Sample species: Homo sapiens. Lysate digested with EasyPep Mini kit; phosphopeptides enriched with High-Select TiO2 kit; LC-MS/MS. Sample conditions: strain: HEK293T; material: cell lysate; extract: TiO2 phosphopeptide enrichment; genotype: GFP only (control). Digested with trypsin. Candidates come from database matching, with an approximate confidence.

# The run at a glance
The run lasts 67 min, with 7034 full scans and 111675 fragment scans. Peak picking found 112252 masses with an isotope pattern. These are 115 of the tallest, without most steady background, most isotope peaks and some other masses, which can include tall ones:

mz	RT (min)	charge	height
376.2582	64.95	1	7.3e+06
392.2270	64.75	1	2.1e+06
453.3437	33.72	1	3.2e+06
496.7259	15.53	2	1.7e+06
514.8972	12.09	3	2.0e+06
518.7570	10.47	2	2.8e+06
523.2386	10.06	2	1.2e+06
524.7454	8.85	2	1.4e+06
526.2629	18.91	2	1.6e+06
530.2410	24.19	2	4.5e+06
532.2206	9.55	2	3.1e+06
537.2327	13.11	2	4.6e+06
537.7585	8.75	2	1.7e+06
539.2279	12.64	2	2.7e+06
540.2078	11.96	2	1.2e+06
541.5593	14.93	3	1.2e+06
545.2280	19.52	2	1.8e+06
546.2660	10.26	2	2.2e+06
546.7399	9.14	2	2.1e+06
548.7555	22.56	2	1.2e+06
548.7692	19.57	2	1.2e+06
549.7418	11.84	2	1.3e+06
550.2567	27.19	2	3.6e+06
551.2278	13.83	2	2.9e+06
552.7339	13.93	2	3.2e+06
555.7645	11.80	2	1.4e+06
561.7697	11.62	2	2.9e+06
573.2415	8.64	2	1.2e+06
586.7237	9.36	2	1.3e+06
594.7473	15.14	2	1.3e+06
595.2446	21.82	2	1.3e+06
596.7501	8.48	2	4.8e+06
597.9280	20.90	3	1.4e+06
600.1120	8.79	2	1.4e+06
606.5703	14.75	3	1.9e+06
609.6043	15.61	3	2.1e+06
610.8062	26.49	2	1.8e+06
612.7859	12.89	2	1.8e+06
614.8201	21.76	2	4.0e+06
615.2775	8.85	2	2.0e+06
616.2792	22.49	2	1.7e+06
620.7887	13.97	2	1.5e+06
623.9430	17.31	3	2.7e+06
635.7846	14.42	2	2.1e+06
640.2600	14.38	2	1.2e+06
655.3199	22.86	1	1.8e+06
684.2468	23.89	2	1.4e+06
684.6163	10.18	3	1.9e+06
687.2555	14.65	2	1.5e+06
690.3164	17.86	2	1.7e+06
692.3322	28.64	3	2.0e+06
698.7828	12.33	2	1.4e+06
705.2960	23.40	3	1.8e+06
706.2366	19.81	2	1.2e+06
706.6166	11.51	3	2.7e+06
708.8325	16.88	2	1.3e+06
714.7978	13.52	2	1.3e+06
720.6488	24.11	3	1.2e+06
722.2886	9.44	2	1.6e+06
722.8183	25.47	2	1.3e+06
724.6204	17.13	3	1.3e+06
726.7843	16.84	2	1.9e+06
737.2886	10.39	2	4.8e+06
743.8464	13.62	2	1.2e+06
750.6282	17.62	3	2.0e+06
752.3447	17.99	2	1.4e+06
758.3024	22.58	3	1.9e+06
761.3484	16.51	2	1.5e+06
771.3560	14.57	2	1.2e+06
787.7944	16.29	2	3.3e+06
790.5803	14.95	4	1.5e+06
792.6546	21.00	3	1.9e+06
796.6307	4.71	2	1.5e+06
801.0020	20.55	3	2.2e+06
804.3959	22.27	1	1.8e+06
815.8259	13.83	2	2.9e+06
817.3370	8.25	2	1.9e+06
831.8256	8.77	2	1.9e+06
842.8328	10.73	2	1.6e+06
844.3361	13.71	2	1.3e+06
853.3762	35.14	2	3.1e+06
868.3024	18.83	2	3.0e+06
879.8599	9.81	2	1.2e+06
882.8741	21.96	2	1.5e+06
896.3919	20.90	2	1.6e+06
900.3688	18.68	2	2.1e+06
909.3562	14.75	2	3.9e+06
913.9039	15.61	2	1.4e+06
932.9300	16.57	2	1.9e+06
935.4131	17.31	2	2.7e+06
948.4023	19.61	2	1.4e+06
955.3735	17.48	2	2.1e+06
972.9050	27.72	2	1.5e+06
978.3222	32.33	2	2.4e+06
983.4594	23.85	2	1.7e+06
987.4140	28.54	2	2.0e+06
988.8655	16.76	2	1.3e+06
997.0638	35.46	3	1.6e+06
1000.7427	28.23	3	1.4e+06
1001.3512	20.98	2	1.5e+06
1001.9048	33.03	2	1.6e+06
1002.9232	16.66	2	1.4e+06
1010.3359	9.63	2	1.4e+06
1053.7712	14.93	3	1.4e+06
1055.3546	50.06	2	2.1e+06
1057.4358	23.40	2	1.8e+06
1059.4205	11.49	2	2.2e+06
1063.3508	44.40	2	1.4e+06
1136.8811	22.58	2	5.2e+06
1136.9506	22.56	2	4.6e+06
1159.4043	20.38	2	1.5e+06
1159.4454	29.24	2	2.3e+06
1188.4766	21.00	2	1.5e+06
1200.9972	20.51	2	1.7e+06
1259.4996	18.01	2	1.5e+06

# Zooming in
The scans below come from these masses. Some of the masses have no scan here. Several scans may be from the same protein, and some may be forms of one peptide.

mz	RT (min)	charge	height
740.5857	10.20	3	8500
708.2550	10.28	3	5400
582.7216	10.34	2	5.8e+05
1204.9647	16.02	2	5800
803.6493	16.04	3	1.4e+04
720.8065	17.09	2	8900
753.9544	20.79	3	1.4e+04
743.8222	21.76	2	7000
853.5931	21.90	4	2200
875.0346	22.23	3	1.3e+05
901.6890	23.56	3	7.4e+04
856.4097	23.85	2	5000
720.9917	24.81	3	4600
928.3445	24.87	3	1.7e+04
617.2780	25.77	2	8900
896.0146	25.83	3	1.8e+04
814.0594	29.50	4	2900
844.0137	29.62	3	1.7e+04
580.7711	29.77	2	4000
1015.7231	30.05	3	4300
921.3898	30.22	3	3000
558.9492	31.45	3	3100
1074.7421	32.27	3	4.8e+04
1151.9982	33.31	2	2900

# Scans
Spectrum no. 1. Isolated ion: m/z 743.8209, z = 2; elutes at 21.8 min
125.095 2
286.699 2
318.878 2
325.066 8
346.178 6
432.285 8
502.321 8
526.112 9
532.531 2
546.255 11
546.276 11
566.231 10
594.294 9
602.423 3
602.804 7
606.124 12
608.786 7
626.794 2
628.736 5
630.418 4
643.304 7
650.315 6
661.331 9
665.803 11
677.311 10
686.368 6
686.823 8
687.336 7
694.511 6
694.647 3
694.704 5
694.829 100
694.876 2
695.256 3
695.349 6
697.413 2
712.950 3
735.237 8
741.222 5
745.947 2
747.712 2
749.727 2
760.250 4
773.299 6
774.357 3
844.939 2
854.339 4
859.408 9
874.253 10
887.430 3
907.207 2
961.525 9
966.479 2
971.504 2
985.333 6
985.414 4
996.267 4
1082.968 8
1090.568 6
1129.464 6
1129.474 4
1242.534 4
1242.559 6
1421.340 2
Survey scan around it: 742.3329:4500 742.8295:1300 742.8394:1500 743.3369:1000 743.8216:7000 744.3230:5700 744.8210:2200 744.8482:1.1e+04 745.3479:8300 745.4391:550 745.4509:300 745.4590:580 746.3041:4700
Rank 1: S(+79.97)DNEEDSKIELK
Match probability: 0.99
Protein: Lamina-associated polypeptide 2, isoforms beta/gamma (TMPO, P42167)
Identified fragments:
502.321 → y4
526.112 → b4
594.294 → y10-NH3++
602.804 → y10++
630.418 → y5
694.829 → precursor-H3PO4++
961.525 → y8
985.333 → b8
1090.568 → y9
1129.464 → b10-H3PO4
1242.559 → b11-H3PO4

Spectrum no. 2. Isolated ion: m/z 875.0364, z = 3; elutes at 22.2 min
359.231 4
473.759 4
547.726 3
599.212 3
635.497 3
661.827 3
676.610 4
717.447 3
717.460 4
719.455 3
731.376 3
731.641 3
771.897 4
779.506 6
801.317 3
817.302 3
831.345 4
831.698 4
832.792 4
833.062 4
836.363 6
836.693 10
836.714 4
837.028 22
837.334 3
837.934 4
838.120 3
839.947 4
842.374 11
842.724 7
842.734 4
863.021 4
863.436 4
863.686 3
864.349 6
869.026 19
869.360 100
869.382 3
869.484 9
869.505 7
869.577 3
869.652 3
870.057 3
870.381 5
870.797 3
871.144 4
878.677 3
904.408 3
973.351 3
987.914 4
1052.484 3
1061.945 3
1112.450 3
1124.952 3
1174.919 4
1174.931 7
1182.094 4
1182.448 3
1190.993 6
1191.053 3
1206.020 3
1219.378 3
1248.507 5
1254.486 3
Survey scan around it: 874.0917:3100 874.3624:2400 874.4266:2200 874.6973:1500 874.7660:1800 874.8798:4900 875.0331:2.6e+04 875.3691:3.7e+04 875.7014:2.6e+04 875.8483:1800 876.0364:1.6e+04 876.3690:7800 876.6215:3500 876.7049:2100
Rank 1: QNGSNDSDRY(+79.97)SDNEEDSKIELK
Match probability: 0.25
Could also be: QNGSNDSDRYS(+79.97)DNEEDSKIELK 0.15; QNGSNDS(+79.97)DRYSDNEEDSKIELK 0.15; another sequence or form 0.45
Localization is not certain.
Protein: Lamina-associated polypeptide 2, isoforms beta/gamma (TMPO, P42167), if the peptide is right
Identified fragments (first sequence):
359.231 → y6++
599.212 → b6-NH3
717.447 → y6
842.374 → precursor-H3PO4+++
869.026 → precursor-H2O+++
869.360 → precursor-NH3+++
1061.945 → y17++
1182.448 → b20++
1190.993 → y20++

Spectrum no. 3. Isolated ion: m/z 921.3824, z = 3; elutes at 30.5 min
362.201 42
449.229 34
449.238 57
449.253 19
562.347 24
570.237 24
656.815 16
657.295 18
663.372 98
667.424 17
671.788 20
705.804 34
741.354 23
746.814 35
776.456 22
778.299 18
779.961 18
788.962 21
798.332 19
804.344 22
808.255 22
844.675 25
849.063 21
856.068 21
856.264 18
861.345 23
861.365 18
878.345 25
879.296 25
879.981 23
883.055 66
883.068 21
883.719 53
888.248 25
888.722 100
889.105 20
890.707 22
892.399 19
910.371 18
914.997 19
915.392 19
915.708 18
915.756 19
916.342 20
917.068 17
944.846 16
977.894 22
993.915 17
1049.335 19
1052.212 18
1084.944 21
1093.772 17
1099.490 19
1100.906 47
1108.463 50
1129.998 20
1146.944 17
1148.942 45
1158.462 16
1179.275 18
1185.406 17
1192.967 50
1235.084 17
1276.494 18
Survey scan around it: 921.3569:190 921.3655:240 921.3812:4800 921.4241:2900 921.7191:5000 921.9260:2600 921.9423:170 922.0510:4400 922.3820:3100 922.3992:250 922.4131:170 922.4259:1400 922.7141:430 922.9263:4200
Rank 1: VLS(+79.97)RNS(+79.97)ADDEELT(+79.97)NDSLTLSQSK
Match probability: 0.15
Could also be: VLSRNS(+79.97)ADDEELT(+79.97)NDS(+79.97)LTLSQSK 0.10; VLS(+79.97)RNSADDEELT(+79.97)NDS(+79.97)LTLSQSK 0.10; VLS(+79.97)RNS(+79.97)ADDEELTNDS(+79.97)LTLSQSK 0.05; another sequence or form 0.60
Localization is not certain.
Protein: PHD finger protein 14 (PHF14, O94880), if the peptide is right
Identified fragments (first sequence):
449.238 → y4
663.372 → y6
776.456 → y7
888.722 → precursor-H3PO4+++
915.708 → precursor-NH3+++
1100.906 → b18++
1108.463 → b19-H3PO4++
1148.942 → b19-NH3++

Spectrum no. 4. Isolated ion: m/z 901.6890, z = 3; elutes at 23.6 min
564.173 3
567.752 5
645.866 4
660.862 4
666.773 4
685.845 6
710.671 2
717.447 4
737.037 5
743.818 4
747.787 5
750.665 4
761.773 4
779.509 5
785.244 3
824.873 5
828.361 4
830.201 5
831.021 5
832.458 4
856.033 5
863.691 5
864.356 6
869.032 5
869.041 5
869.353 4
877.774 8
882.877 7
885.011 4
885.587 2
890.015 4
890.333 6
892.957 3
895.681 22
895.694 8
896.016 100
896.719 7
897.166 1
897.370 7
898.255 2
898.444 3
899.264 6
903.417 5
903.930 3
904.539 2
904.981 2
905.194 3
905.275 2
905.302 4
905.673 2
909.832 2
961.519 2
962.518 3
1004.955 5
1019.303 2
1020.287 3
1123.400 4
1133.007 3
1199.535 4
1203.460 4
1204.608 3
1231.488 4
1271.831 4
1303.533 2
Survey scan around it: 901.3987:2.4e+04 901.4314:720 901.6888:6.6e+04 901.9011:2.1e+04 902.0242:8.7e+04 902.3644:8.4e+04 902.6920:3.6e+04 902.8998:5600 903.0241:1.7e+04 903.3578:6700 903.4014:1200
Rank 1: QNGS(+79.97)NDSDRYS(+79.97)DNEEDSKIELK
Match probability: 0.30
Could also be: QNGSNDS(+79.97)DRYS(+79.97)DNEEDSKIELK 0.15; another sequence or form 0.55
Localization is not certain.
Protein: Lamina-associated polypeptide 2, isoforms beta/gamma (TMPO, P42167), if the peptide is right
Identified fragments (first sequence):
717.447 → y6
743.818 → y12++
869.032 → precursor-H3PO4+++
895.681 → precursor-H2O+++
896.016 → precursor-NH3+++
898.255 → b8
961.519 → y8
1204.608 → y10

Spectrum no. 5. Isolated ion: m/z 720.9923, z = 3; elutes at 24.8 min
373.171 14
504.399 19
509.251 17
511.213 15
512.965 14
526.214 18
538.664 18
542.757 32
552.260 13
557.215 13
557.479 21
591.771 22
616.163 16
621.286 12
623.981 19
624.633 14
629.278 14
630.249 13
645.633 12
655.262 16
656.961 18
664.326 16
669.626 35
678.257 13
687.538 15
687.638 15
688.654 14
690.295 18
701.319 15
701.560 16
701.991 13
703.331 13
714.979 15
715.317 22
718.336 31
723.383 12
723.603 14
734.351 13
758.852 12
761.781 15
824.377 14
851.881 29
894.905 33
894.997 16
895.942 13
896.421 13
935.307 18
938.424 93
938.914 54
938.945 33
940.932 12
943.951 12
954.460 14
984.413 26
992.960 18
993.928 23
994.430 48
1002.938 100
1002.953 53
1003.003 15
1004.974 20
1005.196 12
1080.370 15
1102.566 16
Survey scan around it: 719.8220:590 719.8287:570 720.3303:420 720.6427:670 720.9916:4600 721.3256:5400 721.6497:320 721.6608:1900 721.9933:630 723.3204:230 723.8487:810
Rank 1: no peptide assigned

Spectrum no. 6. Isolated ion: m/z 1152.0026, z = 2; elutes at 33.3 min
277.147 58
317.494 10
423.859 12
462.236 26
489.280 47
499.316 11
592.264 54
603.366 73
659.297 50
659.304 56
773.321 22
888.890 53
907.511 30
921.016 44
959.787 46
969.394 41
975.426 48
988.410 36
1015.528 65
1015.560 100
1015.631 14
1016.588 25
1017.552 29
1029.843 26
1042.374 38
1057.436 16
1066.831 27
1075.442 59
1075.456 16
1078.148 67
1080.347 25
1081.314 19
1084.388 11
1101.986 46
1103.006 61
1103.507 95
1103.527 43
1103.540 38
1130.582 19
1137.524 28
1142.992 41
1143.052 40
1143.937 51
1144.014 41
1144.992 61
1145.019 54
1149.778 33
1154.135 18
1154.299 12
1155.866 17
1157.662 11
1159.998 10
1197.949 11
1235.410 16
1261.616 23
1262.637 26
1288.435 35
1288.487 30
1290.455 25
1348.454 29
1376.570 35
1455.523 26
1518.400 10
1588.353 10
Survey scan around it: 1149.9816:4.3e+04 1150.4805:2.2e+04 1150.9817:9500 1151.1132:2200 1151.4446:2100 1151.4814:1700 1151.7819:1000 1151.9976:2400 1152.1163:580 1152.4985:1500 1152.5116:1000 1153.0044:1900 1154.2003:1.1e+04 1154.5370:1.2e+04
Rank 1: TSQLNDSS(+79.97)EMDPSTQISLNR
Match probability: 0.40
Could also be: TSQLNDS(+79.97)SEMDPSTQISLNR 0.35; T(+79.97)SQLNDSSEMDPSTQISLNR 0.10; another sequence or form 0.15
Localization is not certain.
Protein: TBC1 domain family member 31 (TBC1D31, Q96DN5)
Identified fragments (first sequence):
489.280 → y4
659.297 → b6
1015.560 → y9
1042.374 → b9
1075.442 → b10-H3PO4
1103.006 → precursor-H3PO4++
1103.507 → precursor-H3PO4++ iso1
1130.582 → y10
1142.992 → precursor-H2O++
1261.616 → y11
1288.435 → b11
1455.523 → b13-NH3

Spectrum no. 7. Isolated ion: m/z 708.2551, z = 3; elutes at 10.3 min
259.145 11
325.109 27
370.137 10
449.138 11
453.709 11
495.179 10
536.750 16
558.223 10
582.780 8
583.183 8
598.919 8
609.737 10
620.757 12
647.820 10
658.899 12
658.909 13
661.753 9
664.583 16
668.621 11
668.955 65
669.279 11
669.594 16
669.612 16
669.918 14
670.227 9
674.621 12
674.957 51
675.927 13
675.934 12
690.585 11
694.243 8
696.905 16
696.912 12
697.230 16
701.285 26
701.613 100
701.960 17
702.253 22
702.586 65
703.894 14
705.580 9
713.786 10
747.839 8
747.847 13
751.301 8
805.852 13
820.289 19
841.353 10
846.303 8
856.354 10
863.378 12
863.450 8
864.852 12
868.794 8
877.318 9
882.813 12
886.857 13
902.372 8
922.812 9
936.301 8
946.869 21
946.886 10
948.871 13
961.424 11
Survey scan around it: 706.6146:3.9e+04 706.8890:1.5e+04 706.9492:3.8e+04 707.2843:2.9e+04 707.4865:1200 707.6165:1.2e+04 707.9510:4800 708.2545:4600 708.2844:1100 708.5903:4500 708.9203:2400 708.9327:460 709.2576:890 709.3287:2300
Rank 1: (-17.03)-QNGSNDSDRYSDNEEDS(+79.97)K
Match probability: 0.30
Could also be: (-17.03)-QNGSNDSDRYS(+79.97)DNEEDSK 0.15; (-17.03)-QNGSNDSDRY(+79.97)SDNEEDSK 0.10; another sequence or form 0.45
Localization is not certain.
Protein: Lamina-associated polypeptide 2, isoforms beta/gamma (TMPO, P42167), if the peptide is right
Identified fragments (first sequence):
370.137 → b4
661.753 → b12++
702.253 → precursor-H2O+++
702.586 → precursor-NH3+++
713.786 → y12-H3PO4++
820.289 → y13++
868.794 → y14-NH3++
877.318 → y14++

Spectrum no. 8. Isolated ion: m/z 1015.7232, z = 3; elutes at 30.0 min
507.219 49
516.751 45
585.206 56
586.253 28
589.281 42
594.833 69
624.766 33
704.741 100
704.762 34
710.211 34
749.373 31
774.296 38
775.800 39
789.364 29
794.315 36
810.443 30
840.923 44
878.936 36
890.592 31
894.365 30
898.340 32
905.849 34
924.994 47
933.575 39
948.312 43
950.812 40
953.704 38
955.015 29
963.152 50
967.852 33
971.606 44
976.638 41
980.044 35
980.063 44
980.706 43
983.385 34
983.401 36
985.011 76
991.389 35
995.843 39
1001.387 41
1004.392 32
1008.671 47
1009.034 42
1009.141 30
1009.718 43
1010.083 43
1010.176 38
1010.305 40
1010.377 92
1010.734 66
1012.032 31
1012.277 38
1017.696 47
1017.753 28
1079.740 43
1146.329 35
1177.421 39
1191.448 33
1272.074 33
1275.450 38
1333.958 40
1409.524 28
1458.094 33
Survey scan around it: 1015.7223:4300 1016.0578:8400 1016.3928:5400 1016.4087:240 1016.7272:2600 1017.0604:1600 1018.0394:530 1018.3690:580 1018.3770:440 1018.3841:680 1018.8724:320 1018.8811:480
Rank 1: QTGYGWIC(+57.02)QEC(+57.02)DSSS(+79.97)SKEDENEAER
Match probability: 0.20
Could also be: QTGYGWIC(+57.02)QEC(+57.02)DSSSS(+79.97)KEDENEAER 0.15; QTGYGWIC(+57.02)QEC(+57.02)DSS(+79.97)SSKEDENEAER 0.10; QTGYGWIC(+57.02)QEC(+57.02)DS(+79.97)SSSKEDENEAER 0.10; another sequence or form 0.45
Localization is not certain.
Protein: PHD finger protein 14 (PHF14, O94880), if the peptide is right
Identified fragments (first sequence):
507.219 → b5
774.296 → y13++
789.364 → b7-NH3
967.852 → y16-NH3++
991.389 → y8
1009.718 → precursor-H2O+++

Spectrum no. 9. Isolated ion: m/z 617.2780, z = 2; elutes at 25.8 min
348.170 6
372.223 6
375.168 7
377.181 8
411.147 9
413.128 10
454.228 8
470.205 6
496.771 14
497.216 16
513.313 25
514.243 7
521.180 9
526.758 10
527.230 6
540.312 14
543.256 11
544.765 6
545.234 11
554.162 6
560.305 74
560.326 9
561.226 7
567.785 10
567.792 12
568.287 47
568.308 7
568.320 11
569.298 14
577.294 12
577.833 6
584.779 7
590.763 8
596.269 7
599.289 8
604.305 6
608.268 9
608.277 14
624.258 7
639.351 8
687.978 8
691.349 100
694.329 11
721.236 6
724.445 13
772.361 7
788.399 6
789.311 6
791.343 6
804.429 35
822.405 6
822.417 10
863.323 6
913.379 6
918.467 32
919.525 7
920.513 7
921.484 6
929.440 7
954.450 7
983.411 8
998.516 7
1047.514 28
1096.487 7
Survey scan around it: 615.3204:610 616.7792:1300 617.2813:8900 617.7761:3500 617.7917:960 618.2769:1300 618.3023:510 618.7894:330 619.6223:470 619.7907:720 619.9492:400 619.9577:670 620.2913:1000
Rank 1: HLDMGS(+79.97)PQLR
Match probability: 0.90
Protein: Centrosomal protein of 68 kDa (CEP68, Q76N32)
Identified fragments:
348.170 → b3-H2O
497.216 → b4
513.313 → y4
568.287 → precursor-H3PO4++
608.268 → precursor-H2O++
639.351 → y6-H3PO4
721.236 → b6
1096.487 → y9
Further peaks fit a co-eluting peptide: GEENLMDAQVK, charge 2, m/z 617.29; its peaks: y5 560.305, b7 789.311, y7 804.429, y8 918.467, y9 1047.514

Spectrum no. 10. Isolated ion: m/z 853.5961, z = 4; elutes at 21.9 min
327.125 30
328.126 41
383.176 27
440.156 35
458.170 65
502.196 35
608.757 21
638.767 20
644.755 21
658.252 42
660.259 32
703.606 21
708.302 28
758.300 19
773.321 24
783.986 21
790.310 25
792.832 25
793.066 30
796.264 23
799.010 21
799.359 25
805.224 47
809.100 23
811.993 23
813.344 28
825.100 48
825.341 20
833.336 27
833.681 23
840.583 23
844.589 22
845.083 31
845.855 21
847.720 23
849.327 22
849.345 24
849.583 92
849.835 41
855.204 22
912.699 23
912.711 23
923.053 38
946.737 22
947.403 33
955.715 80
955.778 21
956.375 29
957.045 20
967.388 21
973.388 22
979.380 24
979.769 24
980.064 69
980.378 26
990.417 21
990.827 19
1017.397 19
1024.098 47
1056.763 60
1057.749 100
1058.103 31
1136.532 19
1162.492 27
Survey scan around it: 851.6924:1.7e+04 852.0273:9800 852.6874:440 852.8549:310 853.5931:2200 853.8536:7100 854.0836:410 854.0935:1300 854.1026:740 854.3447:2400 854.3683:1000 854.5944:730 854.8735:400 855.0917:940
Rank 1: ENTMAENEAGKEEQEGMEES(+79.97)PQS(+79.97)VGRQEK
Match probability: 0.70
Could also be: ENT(+79.97)MAENEAGKEEQEGMEES(+79.97)PQSVGRQEK 0.20; another sequence or form 0.10
Localization is not certain.
Protein: RNA-binding protein 20 (RBM20, Q5T481)
Identified fragments (first sequence):
327.125 → b3-H2O
458.170 → b4-H2O
658.252 → b6-H2O
660.259 → y16+++
708.302 → b13-H2O++
758.300 → y12-H2O++
790.310 → b7
845.855 → b15++
849.327 → precursor-NH3++++
912.699 → y23+++
955.715 → y24+++
979.380 → y25+++
1056.763 → y27+++
1162.492 → y20-H3PO4++

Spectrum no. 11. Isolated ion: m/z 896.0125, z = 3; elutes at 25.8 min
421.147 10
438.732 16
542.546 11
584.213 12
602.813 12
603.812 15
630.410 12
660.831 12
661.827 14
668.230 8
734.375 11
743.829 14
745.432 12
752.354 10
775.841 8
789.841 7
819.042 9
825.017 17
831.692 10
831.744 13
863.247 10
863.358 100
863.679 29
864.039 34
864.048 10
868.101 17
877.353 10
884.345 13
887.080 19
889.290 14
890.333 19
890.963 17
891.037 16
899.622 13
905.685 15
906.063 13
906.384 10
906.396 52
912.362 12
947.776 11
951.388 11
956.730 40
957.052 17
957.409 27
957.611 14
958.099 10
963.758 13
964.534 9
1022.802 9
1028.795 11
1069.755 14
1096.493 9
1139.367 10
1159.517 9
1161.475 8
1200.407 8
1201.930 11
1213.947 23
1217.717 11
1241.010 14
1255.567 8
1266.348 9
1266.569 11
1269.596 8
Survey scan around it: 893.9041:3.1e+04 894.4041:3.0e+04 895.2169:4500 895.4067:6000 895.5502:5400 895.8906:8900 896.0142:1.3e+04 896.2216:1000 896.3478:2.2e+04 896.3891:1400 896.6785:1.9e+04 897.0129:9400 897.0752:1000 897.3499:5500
Rank 1: (-17.03)-QNGSNDS(+79.97)DRYS(+79.97)DNEEDSKIELK
Match probability: 0.15
Could also be: (-17.03)-QNGSNDS(+79.97)DRY(+79.97)SDNEEDSKIELK 0.05; (-17.03)-QNGSNDS(+79.97)DRYSDNEEDS(+79.97)KIELK 0.05; (-17.03)-QNGS(+79.97)NDSDRYS(+79.97)DNEEDSKIELK 0.05; another sequence or form 0.70
Localization is not certain.
Protein: Lamina-associated polypeptide 2, isoforms beta/gamma (TMPO, P42167), if the peptide is right
Identified fragments (first sequence):
602.813 → y10++
630.410 → y5
668.230 → b7-H3PO4
743.829 → y12++
863.247 → b14++
863.358 → precursor-H3PO4+++
890.333 → precursor-NH3+++
1028.795 → b17++
1200.407 → b10

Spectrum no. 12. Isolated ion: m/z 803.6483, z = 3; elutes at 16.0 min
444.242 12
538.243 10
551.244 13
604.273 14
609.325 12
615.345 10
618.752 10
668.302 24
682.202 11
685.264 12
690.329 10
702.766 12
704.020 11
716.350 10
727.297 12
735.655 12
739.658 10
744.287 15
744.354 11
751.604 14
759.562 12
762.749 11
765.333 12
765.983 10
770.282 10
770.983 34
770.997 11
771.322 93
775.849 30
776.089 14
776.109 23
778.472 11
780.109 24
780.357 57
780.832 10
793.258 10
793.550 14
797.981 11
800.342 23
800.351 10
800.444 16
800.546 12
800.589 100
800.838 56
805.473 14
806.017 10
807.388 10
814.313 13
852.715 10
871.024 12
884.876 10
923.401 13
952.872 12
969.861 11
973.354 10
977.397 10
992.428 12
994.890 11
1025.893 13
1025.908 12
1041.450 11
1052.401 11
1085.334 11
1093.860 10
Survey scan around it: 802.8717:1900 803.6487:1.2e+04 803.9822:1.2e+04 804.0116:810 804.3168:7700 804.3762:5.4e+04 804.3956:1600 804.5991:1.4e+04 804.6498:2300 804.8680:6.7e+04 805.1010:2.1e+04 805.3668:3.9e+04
Rank 1: T(+79.97)QEISRPNS(+79.97)PSEGEGESSDSR
Match probability: 0.25
Could also be: TQEIS(+79.97)RPNS(+79.97)PSEGEGESSDSR 0.25; TQEISRPNS(+79.97)PS(+79.97)EGEGESSDSR 0.05; T(+79.97)QEIS(+79.97)RPNSPSEGEGESSDSR 0.05; another sequence or form 0.40
Localization is not certain.
Protein: Arginine-glutamic acid dipeptide repeats protein (RERE, Q9P2R6), if the peptide is right
Identified fragments (first sequence):
538.243 → b9-H3PO4++
551.244 → y5
618.752 → y12++
770.983 → precursor-H3PO4+++
797.981 → precursor-NH3+++
973.354 → b17++
977.397 → y18-NH3++
1052.401 → y10

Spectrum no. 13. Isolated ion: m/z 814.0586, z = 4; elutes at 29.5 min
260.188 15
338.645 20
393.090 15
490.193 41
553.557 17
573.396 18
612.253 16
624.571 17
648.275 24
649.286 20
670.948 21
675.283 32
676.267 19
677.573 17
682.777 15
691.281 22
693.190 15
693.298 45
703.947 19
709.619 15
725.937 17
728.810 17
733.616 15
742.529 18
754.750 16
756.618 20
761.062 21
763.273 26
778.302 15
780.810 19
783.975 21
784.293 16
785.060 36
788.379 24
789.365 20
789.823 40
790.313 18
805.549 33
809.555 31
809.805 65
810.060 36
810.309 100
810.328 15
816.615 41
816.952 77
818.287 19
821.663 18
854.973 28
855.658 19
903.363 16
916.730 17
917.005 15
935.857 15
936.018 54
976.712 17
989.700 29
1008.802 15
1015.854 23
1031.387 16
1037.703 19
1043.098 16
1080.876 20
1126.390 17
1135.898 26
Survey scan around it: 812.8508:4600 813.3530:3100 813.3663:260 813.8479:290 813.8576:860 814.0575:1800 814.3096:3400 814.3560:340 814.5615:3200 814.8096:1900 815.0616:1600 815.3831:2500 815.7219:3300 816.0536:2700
Rank 1: QTGYGWIC(+57.02)QEC(+57.02)DS(+79.97)S(+79.97)SSKEDENEAERK
Match probability: 0.20
Could also be: QTGYGWIC(+57.02)QEC(+57.02)DS(+79.97)SSS(+79.97)KEDENEAERK 0.15; QTGYGWIC(+57.02)QEC(+57.02)DSS(+79.97)S(+79.97)SKEDENEAERK 0.15; QTGYGWIC(+57.02)QEC(+57.02)DS(+79.97)SS(+79.97)SKEDENEAERK 0.15; another sequence or form 0.35
Localization is not certain.
Protein: PHD finger protein 14 (PHF14, O94880), if the peptide is right
Identified fragments (first sequence):
490.193 → b5-NH3
675.283 → b6-H2O
676.267 → b6-NH3
677.573 → y16+++
693.298 → b6
742.529 → y23++++
763.273 → y18+++
788.379 → b7-H2O
809.555 → precursor-H2O++++
809.805 → precursor-NH3++++
810.060 → precursor-NH3++++ iso1
810.309 → precursor-NH3++++ iso2
816.615 → y19+++
816.952 → y19+++ iso1
989.700 → y23+++
1015.854 → y16++
1031.387 → y17-H3PO4++
1135.898 → y18-NH3++

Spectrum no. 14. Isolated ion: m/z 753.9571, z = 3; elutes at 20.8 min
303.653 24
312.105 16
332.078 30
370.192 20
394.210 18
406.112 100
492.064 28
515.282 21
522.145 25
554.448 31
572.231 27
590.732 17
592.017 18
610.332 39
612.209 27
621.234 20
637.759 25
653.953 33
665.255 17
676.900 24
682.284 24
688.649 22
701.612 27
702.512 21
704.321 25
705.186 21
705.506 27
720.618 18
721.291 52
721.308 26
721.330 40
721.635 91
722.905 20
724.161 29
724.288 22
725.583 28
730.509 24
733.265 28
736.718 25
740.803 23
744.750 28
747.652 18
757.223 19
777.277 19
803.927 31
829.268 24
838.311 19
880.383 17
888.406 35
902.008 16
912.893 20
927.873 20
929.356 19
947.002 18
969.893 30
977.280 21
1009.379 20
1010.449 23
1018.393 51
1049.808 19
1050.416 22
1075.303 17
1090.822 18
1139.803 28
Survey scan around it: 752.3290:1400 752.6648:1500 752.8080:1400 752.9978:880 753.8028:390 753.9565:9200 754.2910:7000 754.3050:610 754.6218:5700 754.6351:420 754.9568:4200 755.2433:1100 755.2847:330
Rank 1: S(+79.97)HTPSFTSC(+57.02)SSSHS(+79.97)PPGPSR
Match probability: 0.10
Could also be: SHT(+79.97)PSFTSC(+57.02)SSSHS(+79.97)PPGPSR 0.10; S(+79.97)HTPSFTSC(+57.02)SSS(+79.97)HSPPGPSR 0.05; SHT(+79.97)PSFTSC(+57.02)SSS(+79.97)HSPPGPSR 0.05; another sequence or form 0.70
Localization is not certain.
Protein: RNA-binding protein 20 (RBM20, Q5T481), if the peptide is right
Identified fragments (first sequence):
406.112 → b3
610.332 → y6
721.291 → precursor-H3PO4+++
733.265 → b13-H2O++
838.311 → b7
927.873 → y17++
969.893 → y18-NH3++

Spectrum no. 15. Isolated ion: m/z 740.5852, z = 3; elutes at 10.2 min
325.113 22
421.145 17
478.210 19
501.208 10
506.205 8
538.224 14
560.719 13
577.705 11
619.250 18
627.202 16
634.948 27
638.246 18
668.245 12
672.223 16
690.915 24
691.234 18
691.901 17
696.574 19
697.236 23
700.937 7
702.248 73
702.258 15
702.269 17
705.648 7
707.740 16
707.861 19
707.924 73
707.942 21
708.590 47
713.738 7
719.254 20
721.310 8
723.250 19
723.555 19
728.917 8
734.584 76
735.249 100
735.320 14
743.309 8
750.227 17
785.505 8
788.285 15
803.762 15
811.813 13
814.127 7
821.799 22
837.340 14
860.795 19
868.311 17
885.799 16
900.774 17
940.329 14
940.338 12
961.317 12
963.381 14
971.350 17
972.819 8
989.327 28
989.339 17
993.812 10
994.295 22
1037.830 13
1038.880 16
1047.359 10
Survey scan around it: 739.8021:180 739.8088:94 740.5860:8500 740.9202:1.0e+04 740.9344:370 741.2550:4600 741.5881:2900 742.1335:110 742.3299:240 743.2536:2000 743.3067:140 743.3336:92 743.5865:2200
Rank 1: QNGSNDS(+79.97)DRYS(+79.97)DNEEDSK
Match probability: 0.45
Could also be: QNGSNDSDRY(+79.97)S(+79.97)DNEEDSK 0.20; QNGSNDS(+79.97)DRY(+79.97)SDNEEDSK 0.15; another sequence or form 0.20
Localization is not certain.
Protein: Lamina-associated polypeptide 2, isoforms beta/gamma (TMPO, P42167)
Identified fragments (first sequence):
478.210 → y4
501.208 → b5
707.924 → precursor-H3PO4+++
719.254 → y11++
721.310 → y6
734.584 → precursor-H2O+++
750.227 → b12++
868.311 → y14-H3PO4++
940.338 → y16-H3PO4++
989.327 → y16++
993.812 → b16++
1037.830 → y17-NH3++

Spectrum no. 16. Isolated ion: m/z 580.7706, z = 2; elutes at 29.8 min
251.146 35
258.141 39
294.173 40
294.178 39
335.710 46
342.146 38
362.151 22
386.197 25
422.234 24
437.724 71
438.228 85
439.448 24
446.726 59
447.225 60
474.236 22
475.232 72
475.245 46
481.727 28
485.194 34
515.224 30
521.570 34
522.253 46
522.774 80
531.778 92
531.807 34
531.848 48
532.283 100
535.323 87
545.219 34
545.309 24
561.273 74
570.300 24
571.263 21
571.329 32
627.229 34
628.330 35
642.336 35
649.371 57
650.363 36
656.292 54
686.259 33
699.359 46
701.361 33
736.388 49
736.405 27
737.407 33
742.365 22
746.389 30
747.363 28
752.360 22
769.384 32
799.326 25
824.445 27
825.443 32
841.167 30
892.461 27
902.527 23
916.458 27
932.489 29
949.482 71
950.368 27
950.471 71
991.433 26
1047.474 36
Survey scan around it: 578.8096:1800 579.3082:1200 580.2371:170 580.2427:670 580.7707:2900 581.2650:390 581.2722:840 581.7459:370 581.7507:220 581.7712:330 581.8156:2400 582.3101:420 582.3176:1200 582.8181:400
Rank 1: LGS(+79.97)SSNLQFK
Match probability: 0.80
Could also be: LGSS(+79.97)SNLQFK 0.20
Localization is not certain.
Protein: Disks large homolog 5 (DLG5, Q8TDM6)
Identified fragments (first sequence):
294.178 → y2
422.234 → y3
446.726 → y8-H3PO4++
447.225 → y8-H3PO4++ iso1
475.245 → y9-H3PO4++
515.224 → y9-H2O++
531.778 → precursor-H3PO4++
532.283 → precursor-H3PO4++ iso1
535.323 → y4
649.371 → y5
736.405 → y6
769.384 → b8-H3PO4
892.461 → y8-H3PO4
916.458 → b9-H3PO4
949.482 → y9-H3PO4

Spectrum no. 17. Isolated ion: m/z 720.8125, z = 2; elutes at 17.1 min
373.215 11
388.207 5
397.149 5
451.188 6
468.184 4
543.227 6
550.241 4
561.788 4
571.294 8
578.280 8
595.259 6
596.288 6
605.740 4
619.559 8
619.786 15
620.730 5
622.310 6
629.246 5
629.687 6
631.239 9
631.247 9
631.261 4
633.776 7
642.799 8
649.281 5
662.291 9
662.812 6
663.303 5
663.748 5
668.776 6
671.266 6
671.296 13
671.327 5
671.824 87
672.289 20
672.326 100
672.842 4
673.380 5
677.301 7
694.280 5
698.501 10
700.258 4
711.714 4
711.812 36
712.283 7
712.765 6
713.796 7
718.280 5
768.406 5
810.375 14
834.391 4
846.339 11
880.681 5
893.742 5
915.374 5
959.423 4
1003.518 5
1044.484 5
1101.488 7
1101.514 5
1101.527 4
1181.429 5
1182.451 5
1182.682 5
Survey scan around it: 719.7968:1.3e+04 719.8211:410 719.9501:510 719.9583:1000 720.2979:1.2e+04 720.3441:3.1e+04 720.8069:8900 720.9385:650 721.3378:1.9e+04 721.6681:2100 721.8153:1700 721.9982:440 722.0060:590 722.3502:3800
Rank 1: SDHGAYSQS(+79.97)PAIK
Match probability: 0.99
Protein: DDB1- and CUL4-associated factor 1 (DCAF1, Q9Y4B6)
Identified fragments:
397.149 → b4
468.184 → b5
619.786 → y11++
631.247 → b6
668.776 → y12-NH3++
671.824 → precursor-H3PO4++
672.326 → precursor-H3PO4++ iso1
677.301 → y12++
711.812 → precursor-H2O++
718.280 → b7
810.375 → y7
846.339 → b8
1003.518 → y10-H3PO4
1044.484 → y9
1101.488 → y10
1181.429 → b11

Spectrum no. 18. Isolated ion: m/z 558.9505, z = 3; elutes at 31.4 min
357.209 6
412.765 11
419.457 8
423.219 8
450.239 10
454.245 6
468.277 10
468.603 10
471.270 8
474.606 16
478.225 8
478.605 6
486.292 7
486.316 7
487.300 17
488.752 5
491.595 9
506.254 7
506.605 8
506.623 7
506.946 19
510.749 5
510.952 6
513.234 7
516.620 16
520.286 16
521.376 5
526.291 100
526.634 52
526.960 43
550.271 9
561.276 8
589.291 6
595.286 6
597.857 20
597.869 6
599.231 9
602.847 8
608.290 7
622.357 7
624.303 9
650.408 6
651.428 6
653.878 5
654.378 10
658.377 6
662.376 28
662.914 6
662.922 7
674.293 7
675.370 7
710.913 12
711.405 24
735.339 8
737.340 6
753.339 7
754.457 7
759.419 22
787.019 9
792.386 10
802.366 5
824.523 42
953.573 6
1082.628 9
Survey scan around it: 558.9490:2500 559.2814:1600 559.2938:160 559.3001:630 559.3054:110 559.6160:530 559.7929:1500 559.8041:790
Rank 1: SS(+79.97)PEIQEPIKPLEK
Match probability: 0.60
Could also be: S(+79.97)SPEIQEPIKPLEK 0.30
Localization is not certain.
Protein: RAB11-binding protein RELCH (RELCH, Q9P260)
Identified fragments (first sequence):
412.765 → y7++
468.277 → y4-H2O
486.292 → y4
526.291 → precursor-H3PO4+++
595.286 → b10++
597.857 → y10++
624.303 → b6-H3PO4
653.878 → y11-NH3++
662.376 → y11++
710.913 → y12++
753.339 → b7-H3PO4
824.523 → y7
953.573 → y8

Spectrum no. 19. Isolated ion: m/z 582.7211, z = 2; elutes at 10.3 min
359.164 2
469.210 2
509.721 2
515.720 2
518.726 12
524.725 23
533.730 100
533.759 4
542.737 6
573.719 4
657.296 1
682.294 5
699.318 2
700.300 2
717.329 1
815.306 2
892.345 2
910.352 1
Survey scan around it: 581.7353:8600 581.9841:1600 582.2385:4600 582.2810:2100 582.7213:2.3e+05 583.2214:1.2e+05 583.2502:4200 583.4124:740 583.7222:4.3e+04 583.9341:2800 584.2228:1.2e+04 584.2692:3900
Rank 1: (+42.01)-SGYSS(+79.97)DRDR
Match probability: 0.50
Could also be: (+42.01)-SGYS(+79.97)SDRDR 0.35
Localization is not certain.
Protein: Probable ATP-dependent RNA helicase DDX5 (DDX5, P17844)
Identified fragments (first sequence):
359.164 → y6-H3PO4++
469.210 → y8-H3PO4++
533.730 → precursor-H3PO4++
573.719 → precursor-H2O++
717.329 → y6-H3PO4
815.306 → y6
892.345 → b8-H3PO4

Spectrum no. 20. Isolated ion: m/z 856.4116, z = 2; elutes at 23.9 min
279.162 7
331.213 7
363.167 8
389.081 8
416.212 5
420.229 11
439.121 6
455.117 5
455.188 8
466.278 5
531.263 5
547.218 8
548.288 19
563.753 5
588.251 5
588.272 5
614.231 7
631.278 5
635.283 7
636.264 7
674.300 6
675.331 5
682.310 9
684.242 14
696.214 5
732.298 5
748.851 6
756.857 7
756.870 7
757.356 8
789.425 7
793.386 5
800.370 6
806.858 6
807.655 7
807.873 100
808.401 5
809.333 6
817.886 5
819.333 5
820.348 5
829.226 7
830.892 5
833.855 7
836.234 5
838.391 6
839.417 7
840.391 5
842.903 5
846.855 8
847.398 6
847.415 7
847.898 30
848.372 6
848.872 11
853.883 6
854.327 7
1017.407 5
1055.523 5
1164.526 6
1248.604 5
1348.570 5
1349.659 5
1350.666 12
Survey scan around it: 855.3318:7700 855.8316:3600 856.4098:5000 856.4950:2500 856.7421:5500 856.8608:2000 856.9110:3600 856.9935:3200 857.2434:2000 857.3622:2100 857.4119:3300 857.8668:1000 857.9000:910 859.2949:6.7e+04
Rank 1: QAYTGNNSSQIQAAMK
Match probability: 0.90
Protein: Mitochondrial import receptor subunit TOM70 (TOMM70, O94826)
Identified fragments:
363.167 → b3
420.229 → y4
531.263 → y5-NH3
548.288 → y5
635.283 → b6
675.331 → y13++
732.298 → b7-NH3
756.857 → y14++
757.356 → y14++ iso1
789.425 → y7
819.333 → b8-NH3
847.398 → precursor-H2O++
847.898 → precursor-NH3++
1164.526 → b11
1248.604 → y12
1349.659 → y13

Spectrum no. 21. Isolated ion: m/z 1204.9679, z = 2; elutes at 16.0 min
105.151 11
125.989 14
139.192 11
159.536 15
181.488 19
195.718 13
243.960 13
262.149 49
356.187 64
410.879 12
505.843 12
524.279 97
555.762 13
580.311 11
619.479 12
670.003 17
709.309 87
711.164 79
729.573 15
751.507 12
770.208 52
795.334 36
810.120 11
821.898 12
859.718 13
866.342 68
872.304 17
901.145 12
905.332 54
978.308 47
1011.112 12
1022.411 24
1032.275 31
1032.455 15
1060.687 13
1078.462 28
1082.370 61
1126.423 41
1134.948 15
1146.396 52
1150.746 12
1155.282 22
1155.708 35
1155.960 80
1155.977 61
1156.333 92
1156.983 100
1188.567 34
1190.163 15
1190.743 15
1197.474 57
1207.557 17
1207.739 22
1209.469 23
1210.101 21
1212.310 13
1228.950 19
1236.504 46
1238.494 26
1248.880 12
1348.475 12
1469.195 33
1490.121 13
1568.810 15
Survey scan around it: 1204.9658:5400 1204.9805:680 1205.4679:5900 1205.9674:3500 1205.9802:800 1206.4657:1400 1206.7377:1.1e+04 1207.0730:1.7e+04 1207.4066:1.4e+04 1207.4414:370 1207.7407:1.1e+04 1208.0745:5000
Rank 1: T(+79.97)QEISRPNS(+79.97)PSEGEGESSDSR
Match probability: 0.50
Could also be: TQEIS(+79.97)RPNS(+79.97)PSEGEGESSDSR 0.05; another sequence or form 0.45
Localization is not certain.
Protein: Arginine-glutamic acid dipeptide repeats protein (RERE, Q9P2R6), if the peptide is right
Identified fragments (first sequence):
262.149 → y2
795.334 → b6
866.342 → y8
1155.977 → precursor-H3PO4++
1236.504 → y12

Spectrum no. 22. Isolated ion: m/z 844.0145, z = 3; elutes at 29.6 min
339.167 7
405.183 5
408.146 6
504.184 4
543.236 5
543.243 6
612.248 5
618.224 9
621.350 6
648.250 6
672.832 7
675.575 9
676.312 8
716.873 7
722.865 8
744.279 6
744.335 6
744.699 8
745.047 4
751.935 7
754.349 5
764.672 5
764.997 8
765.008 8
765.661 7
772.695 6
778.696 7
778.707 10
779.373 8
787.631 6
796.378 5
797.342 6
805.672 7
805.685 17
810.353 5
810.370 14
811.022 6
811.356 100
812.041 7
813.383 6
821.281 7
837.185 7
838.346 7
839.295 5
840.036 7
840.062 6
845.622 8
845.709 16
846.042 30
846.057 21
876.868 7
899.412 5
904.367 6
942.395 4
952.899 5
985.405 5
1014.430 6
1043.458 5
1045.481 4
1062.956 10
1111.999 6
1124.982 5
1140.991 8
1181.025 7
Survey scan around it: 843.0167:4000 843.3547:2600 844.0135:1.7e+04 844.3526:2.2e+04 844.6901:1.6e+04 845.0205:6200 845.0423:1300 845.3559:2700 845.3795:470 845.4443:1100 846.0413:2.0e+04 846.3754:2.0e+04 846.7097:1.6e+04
Rank 1: AS(+79.97)PAPGSGHPEGPGAHLDMNS(+79.97)LDR
Match probability: 0.35
Could also be: AS(+79.97)PAPGS(+79.97)GHPEGPGAHLDMNSLDR 0.15; ASPAPGS(+79.97)GHPEGPGAHLDMNS(+79.97)LDR 0.05; another sequence or form 0.45
Localization is not certain.
Protein: Mitochondrial import receptor subunit TOM70 (TOMM70, O94826), if the peptide is right
Identified fragments (first sequence):
504.184 → b5
648.250 → b7
744.335 → b9-H3PO4
764.672 → y22+++
765.008 → y22+++ iso1
811.356 → precursor-H3PO4+++
838.346 → precursor-NH3+++
904.367 → y16-H2O++
985.405 → y18++
1181.025 → y23-H3PO4++

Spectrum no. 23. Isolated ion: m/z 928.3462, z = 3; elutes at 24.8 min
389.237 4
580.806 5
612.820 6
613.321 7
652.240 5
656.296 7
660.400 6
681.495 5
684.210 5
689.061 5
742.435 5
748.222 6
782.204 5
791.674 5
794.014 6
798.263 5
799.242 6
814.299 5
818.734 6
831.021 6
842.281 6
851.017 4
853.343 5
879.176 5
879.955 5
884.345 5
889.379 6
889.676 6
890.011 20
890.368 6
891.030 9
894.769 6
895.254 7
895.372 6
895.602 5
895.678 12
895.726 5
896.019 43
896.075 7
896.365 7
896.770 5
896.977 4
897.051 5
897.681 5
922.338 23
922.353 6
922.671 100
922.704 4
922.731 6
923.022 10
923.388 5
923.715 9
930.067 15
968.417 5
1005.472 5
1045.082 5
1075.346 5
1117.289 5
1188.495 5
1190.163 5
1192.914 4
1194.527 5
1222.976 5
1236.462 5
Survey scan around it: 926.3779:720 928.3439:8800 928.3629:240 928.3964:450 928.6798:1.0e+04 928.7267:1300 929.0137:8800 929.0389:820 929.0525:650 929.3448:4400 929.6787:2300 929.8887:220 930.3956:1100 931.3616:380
Rank 1: QNGS(+79.97)NDS(+79.97)DRYSDNEEDS(+79.97)KIELK
Match probability: 0.10
Could also be: QNGS(+79.97)NDS(+79.97)DRYS(+79.97)DNEEDSKIELK 0.10; QNGS(+79.97)NDSDRYS(+79.97)DNEEDS(+79.97)KIELK 0.05; QNGSNDS(+79.97)DRYS(+79.97)DNEEDS(+79.97)KIELK 0.05; another sequence or form 0.70
Localization is not certain.
Protein: Lamina-associated polypeptide 2, isoforms beta/gamma (TMPO, P42167), if the peptide is right
Identified fragments (first sequence):
389.237 → y3
684.210 → b11-NH3++
895.678 → precursor-H3PO4+++
922.338 → precursor-H2O+++
922.671 → precursor-NH3+++
1117.289 → b9-NH3

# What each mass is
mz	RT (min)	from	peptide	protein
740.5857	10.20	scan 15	QNGSNDS(+79.97)DRYS(+79.97)DNEEDSK (site uncertain)	TMPO
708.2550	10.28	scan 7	(-17.03)-QNGSNDSDRYSDNEEDS(+79.97)K (only a guess)	TMPO, if the peptide is right
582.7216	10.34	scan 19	(+42.01)-SGYSS(+79.97)DRDR (site uncertain)	DDX5
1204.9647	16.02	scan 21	T(+79.97)QEISRPNS(+79.97)PSEGEGESSDSR (only a guess)	RERE, if the peptide is right
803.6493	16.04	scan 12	T(+79.97)QEISRPNS(+79.97)PSEGEGESSDSR (only a guess)	RERE, if the peptide is right
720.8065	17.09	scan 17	SDHGAYSQS(+79.97)PAIK	DCAF1
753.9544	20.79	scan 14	S(+79.97)HTPSFTSC(+57.02)SSSHS(+79.97)PPGPSR (only a guess)	RBM20, if the peptide is right
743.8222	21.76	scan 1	S(+79.97)DNEEDSKIELK	TMPO
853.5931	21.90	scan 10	ENTMAENEAGKEEQEGMEES(+79.97)PQS(+79.97)VGRQEK (site uncertain)	RBM20
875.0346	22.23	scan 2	QNGSNDSDRY(+79.97)SDNEEDSKIELK (only a guess)	TMPO, if the peptide is right
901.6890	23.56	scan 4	QNGS(+79.97)NDSDRYS(+79.97)DNEEDSKIELK (only a guess)	TMPO, if the peptide is right
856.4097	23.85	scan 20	QAYTGNNSSQIQAAMK	TOMM70
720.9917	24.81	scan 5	no label	-
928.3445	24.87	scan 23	QNGS(+79.97)NDS(+79.97)DRYSDNEEDS(+79.97)KIELK (only a guess)	TMPO, if the peptide is right
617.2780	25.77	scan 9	HLDMGS(+79.97)PQLR	CEP68
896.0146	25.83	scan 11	(-17.03)-QNGSNDS(+79.97)DRYS(+79.97)DNEEDSKIELK (only a guess)	TMPO, if the peptide is right
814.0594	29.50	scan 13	QTGYGWIC(+57.02)QEC(+57.02)DS(+79.97)S(+79.97)SSKEDENEAERK (only a guess)	PHF14, if the peptide is right
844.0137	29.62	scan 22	AS(+79.97)PAPGSGHPEGPGAHLDMNS(+79.97)LDR (only a guess)	TOMM70, if the peptide is right
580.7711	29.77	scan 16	LGS(+79.97)SSNLQFK (site uncertain)	DLG5
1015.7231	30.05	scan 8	QTGYGWIC(+57.02)QEC(+57.02)DSSS(+79.97)SKEDENEAER (only a guess)	PHF14, if the peptide is right
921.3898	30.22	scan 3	VLS(+79.97)RNS(+79.97)ADDEELT(+79.97)NDSLTLSQSK (only a guess)	PHF14, if the peptide is right
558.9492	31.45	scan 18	SS(+79.97)PEIQEPIKPLEK (site uncertain)	RELCH
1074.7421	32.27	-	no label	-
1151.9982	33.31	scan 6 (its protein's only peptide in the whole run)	TSQLNDSS(+79.97)EMDPSTQISLNR (site uncertain)	TBC1D31 (rests on one peptide)

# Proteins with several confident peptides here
- Scans 1 and 15: 2 peptides of Lamina-associated polypeptide 2, isoforms beta/gamma (TMPO, P42167). These scans cover residues 174-195 of its 454 residues. Scans 2, 4, 7, 11 and 23 may belong here too.